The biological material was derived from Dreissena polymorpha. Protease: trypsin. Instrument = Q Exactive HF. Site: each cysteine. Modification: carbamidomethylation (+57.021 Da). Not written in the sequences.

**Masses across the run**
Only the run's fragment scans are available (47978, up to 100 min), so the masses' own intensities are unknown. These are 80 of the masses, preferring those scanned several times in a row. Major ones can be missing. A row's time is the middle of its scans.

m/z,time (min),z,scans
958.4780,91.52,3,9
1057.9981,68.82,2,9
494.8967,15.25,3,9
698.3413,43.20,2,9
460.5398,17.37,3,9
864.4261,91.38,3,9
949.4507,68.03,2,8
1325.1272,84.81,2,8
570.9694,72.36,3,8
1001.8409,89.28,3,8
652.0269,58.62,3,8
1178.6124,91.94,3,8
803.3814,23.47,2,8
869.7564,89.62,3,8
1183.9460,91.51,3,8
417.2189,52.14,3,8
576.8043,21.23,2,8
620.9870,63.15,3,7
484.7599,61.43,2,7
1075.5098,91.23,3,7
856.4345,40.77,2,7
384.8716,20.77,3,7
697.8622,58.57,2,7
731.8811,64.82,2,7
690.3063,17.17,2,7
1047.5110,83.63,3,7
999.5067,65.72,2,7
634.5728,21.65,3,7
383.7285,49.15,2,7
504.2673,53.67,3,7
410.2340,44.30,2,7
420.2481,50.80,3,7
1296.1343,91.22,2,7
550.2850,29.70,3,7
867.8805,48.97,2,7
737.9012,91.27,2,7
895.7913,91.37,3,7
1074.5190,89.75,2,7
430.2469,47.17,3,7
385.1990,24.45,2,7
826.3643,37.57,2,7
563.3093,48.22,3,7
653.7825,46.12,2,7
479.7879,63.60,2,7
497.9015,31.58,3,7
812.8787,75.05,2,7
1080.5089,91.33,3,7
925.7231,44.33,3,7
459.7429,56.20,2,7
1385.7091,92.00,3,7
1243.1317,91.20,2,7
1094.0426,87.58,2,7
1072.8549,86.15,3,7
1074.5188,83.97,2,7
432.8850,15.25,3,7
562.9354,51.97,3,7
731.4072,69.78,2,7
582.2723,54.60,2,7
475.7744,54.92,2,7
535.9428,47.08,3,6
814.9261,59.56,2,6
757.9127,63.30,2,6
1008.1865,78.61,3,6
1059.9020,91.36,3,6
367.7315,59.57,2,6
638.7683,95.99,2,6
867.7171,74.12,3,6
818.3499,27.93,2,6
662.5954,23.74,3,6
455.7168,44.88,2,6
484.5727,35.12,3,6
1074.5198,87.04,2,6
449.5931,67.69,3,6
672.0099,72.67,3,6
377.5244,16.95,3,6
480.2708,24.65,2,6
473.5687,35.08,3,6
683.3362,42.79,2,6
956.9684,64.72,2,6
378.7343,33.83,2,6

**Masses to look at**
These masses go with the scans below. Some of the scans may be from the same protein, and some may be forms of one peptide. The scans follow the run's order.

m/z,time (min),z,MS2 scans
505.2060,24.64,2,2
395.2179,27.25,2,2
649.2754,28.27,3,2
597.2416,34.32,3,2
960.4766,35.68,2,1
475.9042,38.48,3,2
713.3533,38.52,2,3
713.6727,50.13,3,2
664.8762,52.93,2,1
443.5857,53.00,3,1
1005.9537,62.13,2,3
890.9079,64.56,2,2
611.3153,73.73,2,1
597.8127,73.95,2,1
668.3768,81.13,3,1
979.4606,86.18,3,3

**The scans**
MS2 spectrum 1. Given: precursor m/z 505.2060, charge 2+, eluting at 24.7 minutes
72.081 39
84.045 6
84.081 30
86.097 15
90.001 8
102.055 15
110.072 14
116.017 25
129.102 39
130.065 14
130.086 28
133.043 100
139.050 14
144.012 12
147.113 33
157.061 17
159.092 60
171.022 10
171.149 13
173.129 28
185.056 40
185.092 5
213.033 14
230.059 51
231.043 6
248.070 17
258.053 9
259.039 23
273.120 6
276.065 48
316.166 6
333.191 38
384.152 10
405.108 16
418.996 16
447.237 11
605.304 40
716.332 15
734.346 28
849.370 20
Best match: CDETGNWK
ID confidence: 99%
Protein: Sushi, von Willebrand factor type A, EGF and pentraxin domain-containing protein 1 (DPMN_082738, A0A9D3Y9T2)
Marked peaks:
mz,ion
147.113,y1+
333.191,y2+
447.237,y3+
605.304,y5+
734.346,y6+
849.370,y7+
276.065,b2+
405.108,b3+
129.102,y1-H2O+
130.086,y1-NH3+
316.166,y2-NH3+
716.332,y6-H2O+
258.053,b2-H2O+
133.043,a1+
248.070,a2+
273.120,int TGN
84.045,E-H2O immonium
84.081,K-NH3 immonium
102.055,E immonium
159.092,W immonium

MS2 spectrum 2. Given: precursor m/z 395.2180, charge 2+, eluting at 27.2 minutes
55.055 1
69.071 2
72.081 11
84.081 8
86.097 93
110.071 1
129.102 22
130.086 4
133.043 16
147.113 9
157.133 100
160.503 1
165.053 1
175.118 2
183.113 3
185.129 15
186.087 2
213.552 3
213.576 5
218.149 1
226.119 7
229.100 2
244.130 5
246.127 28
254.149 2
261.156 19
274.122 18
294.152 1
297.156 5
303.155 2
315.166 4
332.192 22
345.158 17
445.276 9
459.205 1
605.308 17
Best match: AICLANK
ID confidence: 99%
Protein: Sushi, von Willebrand factor type A, EGF and pentraxin domain-containing protein 1 (DPMN_082738, A0A9D3Y9T2)
Marked peaks:
mz,ion
147.113,y1+
261.156,y2+
332.192,y3+
445.276,y4+
605.308,y5+
303.155,y5++
185.129,b2+
345.158,b3+
129.102,y1-H2O+
130.086,y1-NH3+
244.130,y2-NH3+
315.166,y3-NH3+
157.133,a2+
186.087,int AN
246.127,int IC-CO
274.122,int IC
459.205,int CLAN
84.081,K-NH3 immonium
86.097,L/I immonium
133.043,C(cam) immonium

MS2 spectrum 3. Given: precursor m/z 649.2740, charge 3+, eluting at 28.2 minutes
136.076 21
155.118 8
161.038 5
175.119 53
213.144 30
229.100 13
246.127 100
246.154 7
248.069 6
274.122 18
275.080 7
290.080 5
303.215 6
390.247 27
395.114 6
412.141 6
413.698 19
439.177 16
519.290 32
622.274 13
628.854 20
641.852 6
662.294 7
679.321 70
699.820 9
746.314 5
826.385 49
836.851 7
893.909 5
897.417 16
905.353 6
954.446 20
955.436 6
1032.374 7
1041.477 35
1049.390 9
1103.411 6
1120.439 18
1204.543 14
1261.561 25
Best match: CLCNHGYSGAFCESKR
ID confidence: 99%
Protein: Sushi, von Willebrand factor type A, EGF and pentraxin domain-containing protein 1 (DPMN_082738, A0A9D3Y9T2)
Marked peaks:
mz,ion
175.119,y1+
303.215,y2+
390.247,y3+
519.290,y4+
679.321,y5+
826.385,y6+
413.698,y6++
897.417,y7+
954.446,y8+
1041.477,y9+
1204.543,y10+
1261.561,y11+
699.820,y12++
836.851,y14++
274.122,b2+
905.353,b7+
1049.390,b9+
1120.439,b10+
662.294,y5-NH3+
622.274,y11-H2O++
1032.374,b9-NH3+
1103.411,b10-NH3+
246.127,a2+
275.080,int CN
290.080,int CE
412.141,int CNH
136.076,Y immonium

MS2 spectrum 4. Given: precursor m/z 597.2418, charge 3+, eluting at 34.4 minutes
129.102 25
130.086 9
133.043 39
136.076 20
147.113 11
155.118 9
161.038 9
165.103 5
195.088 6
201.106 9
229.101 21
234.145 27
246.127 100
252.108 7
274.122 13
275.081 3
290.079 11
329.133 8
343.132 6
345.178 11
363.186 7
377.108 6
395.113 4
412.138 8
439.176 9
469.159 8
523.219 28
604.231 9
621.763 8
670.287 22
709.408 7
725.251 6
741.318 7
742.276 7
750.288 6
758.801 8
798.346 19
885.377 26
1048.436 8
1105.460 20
Relative to scan 3, the neutral mass is about 156.10 Da lighter. The peaks in common include scan 3's b2+. Shifted by that mass: scan 3's y2+ to 147.113 (y1+ here), y3+ to 234.145 (y2+ here), y4+ to 363.186 (y3+ here), y5+ to 523.219 (y4+ here), y6+ to 670.287 (y5+ here).
Best match: CLCNHGYSGAFCESK
ID confidence: 99%
Protein: Sushi, von Willebrand factor type A, EGF and pentraxin domain-containing protein 1 (DPMN_082738, A0A9D3Y9T2)
Marked peaks:
mz,ion
147.113,y1+
234.145,y2+
363.186,y3+
523.219,y4+
670.287,y5+
741.318,y6+
798.346,y7+
885.377,y8+
1048.436,y9+
1105.460,y10+
621.763,y11++
758.801,y13++
274.122,b2+
343.132,b5++
742.276,b6+
129.102,y1-H2O+
130.086,y1-NH3+
345.178,y3-H2O+
750.288,y13-NH3++
725.251,b6-NH3+
133.043,a1+
246.127,a2+
195.088,int HG
252.108,int NH
275.081,int CN
290.079,int CE
412.138,int CNH
469.159,int CNHG
136.076,Y immonium

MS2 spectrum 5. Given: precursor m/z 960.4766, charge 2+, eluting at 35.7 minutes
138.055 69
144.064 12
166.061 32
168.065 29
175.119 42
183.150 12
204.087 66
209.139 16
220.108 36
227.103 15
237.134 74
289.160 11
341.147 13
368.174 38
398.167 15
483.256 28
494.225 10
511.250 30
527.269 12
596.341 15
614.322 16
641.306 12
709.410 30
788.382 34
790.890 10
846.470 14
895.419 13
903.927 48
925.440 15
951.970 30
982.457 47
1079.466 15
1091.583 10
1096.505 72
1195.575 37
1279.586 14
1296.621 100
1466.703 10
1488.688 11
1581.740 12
Best match: IPENGITVNGHFNTHNR
ID confidence: 99%
Protein: Sushi, von Willebrand factor type A, EGF and pentraxin domain-containing protein 1 (DPMN_082738, A0A9D3Y9T2)
Marked peaks:
mz,ion
175.119,y1+
289.160,y2+
527.269,y4+
641.306,y5+
788.382,y6+
925.440,y7+
982.457,y8+
1096.505,y9+
1195.575,y10+
1296.621,y11+
790.890,y14++
903.927,y16++
511.250,b5+
1079.466,y9-NH3+
1279.586,y11-NH3+
895.419,y16-NH3++
494.225,b5-NH3+
183.150,a2+
483.256,a5+
951.970,p-NH3++
227.103,int PE
341.147,int PEN
398.167,int PENG

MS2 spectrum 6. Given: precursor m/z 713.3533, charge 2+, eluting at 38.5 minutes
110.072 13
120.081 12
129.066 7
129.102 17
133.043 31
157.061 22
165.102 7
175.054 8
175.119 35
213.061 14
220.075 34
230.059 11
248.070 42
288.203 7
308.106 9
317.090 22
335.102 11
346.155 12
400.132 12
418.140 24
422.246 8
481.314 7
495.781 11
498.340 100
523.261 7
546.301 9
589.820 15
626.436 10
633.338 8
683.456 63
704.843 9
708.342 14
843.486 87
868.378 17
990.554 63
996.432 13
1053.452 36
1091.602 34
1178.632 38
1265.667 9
Best match: CSSTFCGKPLLR
ID confidence: 99%
Protein: Sushi, von Willebrand factor type A, EGF and pentraxin domain-containing protein 1 (DPMN_082738, A0A9D3Y9T2)
Marked peaks:
mz,ion
175.119,y1+
288.203,y2+
498.340,y4+
626.436,y5+
683.456,y6+
843.486,y7+
422.246,y7++
990.554,y8+
495.781,y8++
1091.602,y9+
546.301,y9++
1178.632,y10+
589.820,y10++
1265.667,y11+
633.338,y11++
248.070,b2+
335.102,b3+
481.314,y4-NH3+
230.059,b2-H2O+
317.090,b3-H2O+
418.140,b4-H2O+
133.043,a1+
220.075,a2+
704.843,p-NH3++
308.106,int FC
346.155,int CGK
120.081,F immonium

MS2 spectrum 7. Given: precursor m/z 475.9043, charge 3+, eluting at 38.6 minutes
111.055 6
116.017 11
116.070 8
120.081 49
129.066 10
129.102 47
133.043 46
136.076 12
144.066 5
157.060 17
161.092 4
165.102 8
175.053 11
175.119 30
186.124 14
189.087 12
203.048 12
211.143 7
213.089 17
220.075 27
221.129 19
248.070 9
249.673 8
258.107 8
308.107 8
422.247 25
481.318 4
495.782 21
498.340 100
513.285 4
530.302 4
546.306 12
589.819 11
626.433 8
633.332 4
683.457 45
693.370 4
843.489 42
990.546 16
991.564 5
The same neutral mass as scan 6, in a different charge state and at about the same time. Recurring here: that scan's y6+, y7+, y7++, y8+, y8++, y9++, y10++ and y11++.
Best match: CSSTFCGKPLLR
ID confidence: 99%
Protein: Sushi, von Willebrand factor type A, EGF and pentraxin domain-containing protein 1 (DPMN_082738, A0A9D3Y9T2)
Marked peaks:
mz,ion
175.119,y1+
498.340,y4+
249.673,y4++
626.433,y5+
683.457,y6+
843.489,y7+
422.247,y7++
990.546,y8+
495.782,y8++
546.306,y9++
589.819,y10++
633.332,y11++
248.070,b2+
481.318,y4-NH3+
133.043,a1+
220.075,a2+
161.092,int ST-CO
186.124,int GK
189.087,int ST
211.143,int PL
308.107,int FC
120.081,F immonium

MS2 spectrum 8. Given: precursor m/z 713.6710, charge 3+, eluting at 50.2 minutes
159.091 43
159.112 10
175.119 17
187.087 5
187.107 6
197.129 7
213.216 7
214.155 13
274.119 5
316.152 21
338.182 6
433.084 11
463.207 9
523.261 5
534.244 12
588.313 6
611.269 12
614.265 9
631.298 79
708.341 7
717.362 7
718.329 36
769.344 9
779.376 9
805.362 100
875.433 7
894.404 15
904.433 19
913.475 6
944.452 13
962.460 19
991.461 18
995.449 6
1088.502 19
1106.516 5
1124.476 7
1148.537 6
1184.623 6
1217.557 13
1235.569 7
Best match: KSVCLETGSWSVSSPACQR
ID confidence: 99%
Protein: Sushi, von Willebrand factor type A, EGF and pentraxin domain-containing protein 1 (DPMN_082738, A0A9D3Y9T2)
Marked peaks:
mz,ion
175.119,y1+
463.207,y3+
534.244,y4+
631.298,y5+
316.152,y5++
718.329,y6+
805.362,y7+
904.433,y8+
991.461,y9+
588.313,b5+
717.362,b6+
875.433,b8+
962.460,b9+
1148.537,b10+
1235.569,b11+
614.265,y5-NH3+
944.452,b9-H2O+
1217.557,b11-H2O+
159.112,int SV-CO
187.107,int SV
274.119,int CL
159.091,W immonium

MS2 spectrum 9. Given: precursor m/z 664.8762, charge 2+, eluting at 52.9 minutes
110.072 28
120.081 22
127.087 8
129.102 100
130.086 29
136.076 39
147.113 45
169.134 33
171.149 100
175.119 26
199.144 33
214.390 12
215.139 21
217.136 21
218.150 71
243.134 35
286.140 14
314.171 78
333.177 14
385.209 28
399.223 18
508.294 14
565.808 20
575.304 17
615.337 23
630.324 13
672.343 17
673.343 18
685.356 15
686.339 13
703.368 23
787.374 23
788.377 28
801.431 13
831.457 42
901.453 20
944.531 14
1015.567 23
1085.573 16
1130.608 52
Best match: VVDALKQIEDAK
ID confidence: 99%
Protein: a variant or close relative of C1q domain-containing protein (DPMN_133667, A0A9D4FXG6)
Marked peaks:
mz,ion
147.113,y1+
218.150,y2+
333.177,y3+
575.304,y5+
703.368,y6+
831.457,y7+
508.294,y9++
1130.608,y10+
565.808,y10++
615.337,y11++
199.144,b2+
314.171,b3+
385.209,b4+
129.102,y1-H2O+
130.086,y1-NH3+
685.356,y6-H2O+
686.339,y6-NH3+
171.149,a2+
215.139,int IE-CO
243.134,int IE
286.140,int VDA
399.223,int VDAL

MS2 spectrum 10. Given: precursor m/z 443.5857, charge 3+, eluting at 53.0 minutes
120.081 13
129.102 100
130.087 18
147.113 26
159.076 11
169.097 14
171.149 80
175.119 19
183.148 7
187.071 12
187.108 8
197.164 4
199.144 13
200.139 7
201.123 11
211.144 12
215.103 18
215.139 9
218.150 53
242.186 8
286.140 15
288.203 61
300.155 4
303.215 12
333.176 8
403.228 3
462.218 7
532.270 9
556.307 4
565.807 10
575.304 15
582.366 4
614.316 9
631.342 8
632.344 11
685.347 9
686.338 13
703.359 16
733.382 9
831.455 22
The same neutral mass as scan 9, in a different charge state and at about the same time. Recurring here: scan 9's b2+, y1+, y2+, y3+, y5+, y6+, y7+ and y10++.
Best match: VVDALKQIEDAK
ID confidence: 99%
Protein: a variant or close relative of C1q domain-containing protein (DPMN_133667, A0A9D4FXG6)
Marked peaks:
mz,ion
147.113,y1+
218.150,y2+
333.176,y3+
462.218,y4+
575.304,y5+
703.359,y6+
831.455,y7+
565.807,y10++
199.144,b2+
556.307,b10++
129.102,y1-H2O+
130.087,y1-NH3+
200.139,y2-H2O+
201.123,y2-NH3+
685.347,y6-H2O+
686.338,y6-NH3+
171.149,a2+
159.076,int DA-CO
187.071,int DA
187.108,int VD-CO
215.103,int VD
242.186,int LK
286.140,int VDA
300.155,int DAL

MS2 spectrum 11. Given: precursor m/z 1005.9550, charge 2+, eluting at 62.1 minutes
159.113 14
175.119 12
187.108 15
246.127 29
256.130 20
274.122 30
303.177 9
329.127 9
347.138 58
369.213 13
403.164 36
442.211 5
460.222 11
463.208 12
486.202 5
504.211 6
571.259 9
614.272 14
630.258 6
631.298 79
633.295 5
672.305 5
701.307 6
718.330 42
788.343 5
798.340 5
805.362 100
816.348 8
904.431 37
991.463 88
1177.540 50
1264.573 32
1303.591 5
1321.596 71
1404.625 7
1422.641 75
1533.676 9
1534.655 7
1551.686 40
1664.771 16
Relative to scan 8, the neutral mass is about 128.10 Da lighter. Shared peaks include that scan's y1+, y3+, y5+, y6+, y7+, y8+ and y9+. Moved by the same mass: scan 8's b5+ to 460.222 (b4+ here).
Best match: SVCLETGSWSVSSPACQR
ID confidence: 99%
Protein: Sushi, von Willebrand factor type A, EGF and pentraxin domain-containing protein 1 (DPMN_082738, A0A9D3Y9T2)
Marked peaks:
mz,ion
175.119,y1+
303.177,y2+
463.208,y3+
631.298,y5+
718.330,y6+
805.362,y7+
904.431,y8+
991.463,y9+
1177.540,y10+
1264.573,y11+
1321.596,y12+
1422.641,y13+
1551.686,y14+
1664.771,y15+
187.108,b2+
347.138,b3+
460.222,b4+
614.272,y5-NH3+
701.307,y6-NH3+
788.343,y7-NH3+
1303.591,y12-H2O+
1404.625,y13-H2O+
1533.676,y14-H2O+
1534.655,y14-NH3+
329.127,b3-H2O+
442.211,b4-H2O+
571.259,b5-H2O+
672.305,b6-H2O+
816.348,b8-H2O+
159.113,a2+
246.127,int CL-CO
256.130,int SPA
274.122,int CL
403.164,int CLE
504.211,int CLET

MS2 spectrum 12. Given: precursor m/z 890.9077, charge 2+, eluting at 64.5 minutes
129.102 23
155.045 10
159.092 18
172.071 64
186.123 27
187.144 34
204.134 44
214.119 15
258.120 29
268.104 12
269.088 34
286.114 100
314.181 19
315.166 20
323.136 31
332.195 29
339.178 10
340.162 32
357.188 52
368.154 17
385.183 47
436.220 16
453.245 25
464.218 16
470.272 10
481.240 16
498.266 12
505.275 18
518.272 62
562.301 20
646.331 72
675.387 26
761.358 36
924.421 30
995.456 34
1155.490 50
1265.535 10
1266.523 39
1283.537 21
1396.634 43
Best match: GNNVLQCAYDGAWQGK
ID confidence: 99%
Protein: Sushi, von Willebrand factor type A, EGF and pentraxin domain-containing protein 1 (DPMN_082738, A0A9D3Y9T2)
Marked peaks:
mz,ion
204.134,y2+
332.195,y3+
518.272,y4+
646.331,y6+
761.358,y7+
924.421,y8+
995.456,y9+
1155.490,y10+
1283.537,y11+
1396.634,y12+
172.071,b2+
286.114,b3+
385.183,b4+
498.266,b5+
129.102,y1-H2O+
186.123,y2-H2O+
314.181,y3-H2O+
315.166,y3-NH3+
1265.535,y11-H2O+
1266.523,y11-NH3+
155.045,b2-NH3+
268.104,b3-H2O+
269.088,b3-NH3+
368.154,b4-NH3+
481.240,b5-NH3+
258.120,a3+
357.188,a4+
470.272,a5+
214.119,int NV
159.092,W immonium

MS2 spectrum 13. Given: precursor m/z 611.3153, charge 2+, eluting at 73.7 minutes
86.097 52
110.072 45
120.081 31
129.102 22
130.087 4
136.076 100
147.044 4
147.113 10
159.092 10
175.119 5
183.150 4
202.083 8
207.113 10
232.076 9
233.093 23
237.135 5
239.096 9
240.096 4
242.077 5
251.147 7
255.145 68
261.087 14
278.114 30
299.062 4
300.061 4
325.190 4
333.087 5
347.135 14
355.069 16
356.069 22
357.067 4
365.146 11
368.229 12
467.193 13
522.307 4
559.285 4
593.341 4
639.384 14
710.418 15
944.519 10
Best match: YNSFAGTLIHV
ID confidence: 99%
Protein: a variant or close relative of C1q domain-containing protein (DPMN_133667, A0A9D4FXG6)
Marked peaks:
mz,ion
255.145,y2+
368.229,y3+
639.384,y6+
710.418,y7+
944.519,y9+
278.114,b2+
365.146,b3+
237.135,y2-H2O+
261.087,b2-NH3+
347.135,b3-H2O+
202.083,int NS
86.097,L/I immonium
110.072,H immonium
120.081,F immonium
136.076,Y immonium

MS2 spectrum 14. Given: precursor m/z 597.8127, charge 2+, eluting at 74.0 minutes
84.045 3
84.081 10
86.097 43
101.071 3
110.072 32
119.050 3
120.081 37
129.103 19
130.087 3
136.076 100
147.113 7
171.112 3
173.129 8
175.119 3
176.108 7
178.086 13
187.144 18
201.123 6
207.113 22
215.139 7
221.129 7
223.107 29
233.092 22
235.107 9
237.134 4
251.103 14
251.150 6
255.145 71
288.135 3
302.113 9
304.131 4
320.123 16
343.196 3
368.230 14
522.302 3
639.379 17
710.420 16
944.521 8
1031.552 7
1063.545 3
Best match: YSSFAGTLIHV
ID confidence: 99%
Protein: a variant or close relative of C1q domain-containing protein (DPMN_133667, A0A9D4FXG6)
Marked peaks:
mz,ion
255.145,y2+
368.230,y3+
639.379,y6+
710.420,y7+
944.521,y9+
1031.552,y10+
251.103,b2+
237.134,y2-H2O+
233.092,b2-H2O+
320.123,b3-H2O+
223.107,a2+
187.144,int TL-CO
207.113,int SF-CO
215.139,int TL
235.107,int SF
251.150,int IH
343.196,int AGTL
86.097,L/I immonium
110.072,H immonium
120.081,F immonium
136.076,Y immonium

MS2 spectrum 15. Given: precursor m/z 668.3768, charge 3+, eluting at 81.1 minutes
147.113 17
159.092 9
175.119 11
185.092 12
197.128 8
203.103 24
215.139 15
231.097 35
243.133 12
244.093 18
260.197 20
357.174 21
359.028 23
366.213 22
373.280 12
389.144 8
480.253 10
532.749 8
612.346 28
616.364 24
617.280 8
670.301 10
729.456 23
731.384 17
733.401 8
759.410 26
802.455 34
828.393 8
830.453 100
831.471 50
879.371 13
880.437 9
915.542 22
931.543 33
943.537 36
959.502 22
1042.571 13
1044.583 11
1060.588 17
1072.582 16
Best match: VLRNEFALETTLNEILK
ID confidence: 99%
Protein: a variant or close relative of C1q domain-containing protein (DPMN_133667, A0A9D4FXG6)
Marked peaks:
mz,ion
147.113,y1+
260.197,y2+
373.280,y3+
616.364,y5+
729.456,y6+
931.543,y8+
1060.588,y9+
612.346,b5+
759.410,b6+
830.453,b7+
943.537,b8+
1072.582,b9+
1042.571,y9-H2O+
802.455,a7+
915.542,a8+
1044.583,a9+
185.092,int TT-H2O
197.128,int TL-H2O
203.103,int TT
215.139,int TL
231.097,int ET
243.133,int LE
244.093,int NE
357.174,int LNE

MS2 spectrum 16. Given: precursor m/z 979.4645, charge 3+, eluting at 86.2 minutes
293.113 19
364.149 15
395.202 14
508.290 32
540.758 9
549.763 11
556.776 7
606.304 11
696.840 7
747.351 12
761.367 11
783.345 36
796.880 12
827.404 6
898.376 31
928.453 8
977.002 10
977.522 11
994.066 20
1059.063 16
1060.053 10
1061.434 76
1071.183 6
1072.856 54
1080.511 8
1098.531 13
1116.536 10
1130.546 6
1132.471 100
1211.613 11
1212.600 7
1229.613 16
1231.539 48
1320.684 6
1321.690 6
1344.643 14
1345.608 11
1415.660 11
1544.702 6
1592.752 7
Best match: VPHASSTFTSTLYEALVAYDCDLGYR
ID confidence: 99%
Protein: Sushi, von Willebrand factor type A, EGF and pentraxin domain-containing protein 1 (DPMN_082738, A0A9D3Y9T2)
Marked peaks:
mz,ion
395.202,y3+
508.290,y4+
783.345,y6+
898.376,y7+
1061.434,y8+
1132.471,y9+
1231.539,y10+
1415.660,y12+
1544.702,y13+
827.404,b8+
928.453,b9+
1116.536,b11+
1229.613,b12+
696.840,b13++
761.367,b14++
1592.752,b15+
796.880,b15++
1098.531,b11-H2O+
549.763,b11-H2O++
1211.613,b12-H2O+
606.304,b12-H2O++
293.113,int YE
364.149,int YEA

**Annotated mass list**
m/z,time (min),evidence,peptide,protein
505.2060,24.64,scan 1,CDETGNWK,"Sushi, von Willebrand factor type A, EGF and pentraxin domain-containing protein 1 (A0A9D3Y9T2)"
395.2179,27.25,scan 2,AICLANK,"Sushi, von Willebrand factor type A, EGF and pentraxin domain-containing protein 1 (A0A9D3Y9T2)"
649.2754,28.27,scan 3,CLCNHGYSGAFCESKR,"Sushi, von Willebrand factor type A, EGF and pentraxin domain-containing protein 1 (A0A9D3Y9T2)"
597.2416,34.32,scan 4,CLCNHGYSGAFCESK,"Sushi, von Willebrand factor type A, EGF and pentraxin domain-containing protein 1 (A0A9D3Y9T2)"
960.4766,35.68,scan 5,IPENGITVNGHFNTHNR,"Sushi, von Willebrand factor type A, EGF and pentraxin domain-containing protein 1 (A0A9D3Y9T2)"
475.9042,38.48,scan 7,CSSTFCGKPLLR,"Sushi, von Willebrand factor type A, EGF and pentraxin domain-containing protein 1 (A0A9D3Y9T2)"
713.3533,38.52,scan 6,CSSTFCGKPLLR,"Sushi, von Willebrand factor type A, EGF and pentraxin domain-containing protein 1 (A0A9D3Y9T2)"
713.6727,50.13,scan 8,KSVCLETGSWSVSSPACQR,"Sushi, von Willebrand factor type A, EGF and pentraxin domain-containing protein 1 (A0A9D3Y9T2)"
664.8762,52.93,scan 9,VVDALKQIEDAK,a variant or close relative of C1q domain-containing protein (A0A9D4FXG6)
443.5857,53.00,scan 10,VVDALKQIEDAK,a variant or close relative of C1q domain-containing protein (A0A9D4FXG6)
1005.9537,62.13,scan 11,SVCLETGSWSVSSPACQR,"Sushi, von Willebrand factor type A, EGF and pentraxin domain-containing protein 1 (A0A9D3Y9T2)"
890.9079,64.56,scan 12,GNNVLQCAYDGAWQGK,"Sushi, von Willebrand factor type A, EGF and pentraxin domain-containing protein 1 (A0A9D3Y9T2)"
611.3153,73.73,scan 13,YNSFAGTLIHV,a variant or close relative of C1q domain-containing protein (A0A9D4FXG6)
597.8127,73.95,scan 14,YSSFAGTLIHV,a variant or close relative of C1q domain-containing protein (A0A9D4FXG6)
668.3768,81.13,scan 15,VLRNEFALETTLNEILK,a variant or close relative of C1q domain-containing protein (A0A9D4FXG6)
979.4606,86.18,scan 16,VPHASSTFTSTLYEALVAYDCDLGYR,"Sushi, von Willebrand factor type A, EGF and pentraxin domain-containing protein 1 (A0A9D3Y9T2)"

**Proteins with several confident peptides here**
- Scans 1, 2, 3, 4, 5, 6, 7, 8, 11, 12 and 16: 10 peptides of Sushi, von Willebrand factor type A, EGF and pentraxin domain-containing protein 1 (DPMN_082738, A0A9D3Y9T2). These scans cover residues 3066-3073, 3177-3192, 3240-3246, 3268-3293, 3357-3375, 3383-3399, 3499-3510 and 3644-3659 of its 3661 residues.
- Scans 9, 10, 13, 14 and 15: 4 peptides of C1q domain-containing protein (DPMN_133667, A0A9D4FXG6) or of its close relatives.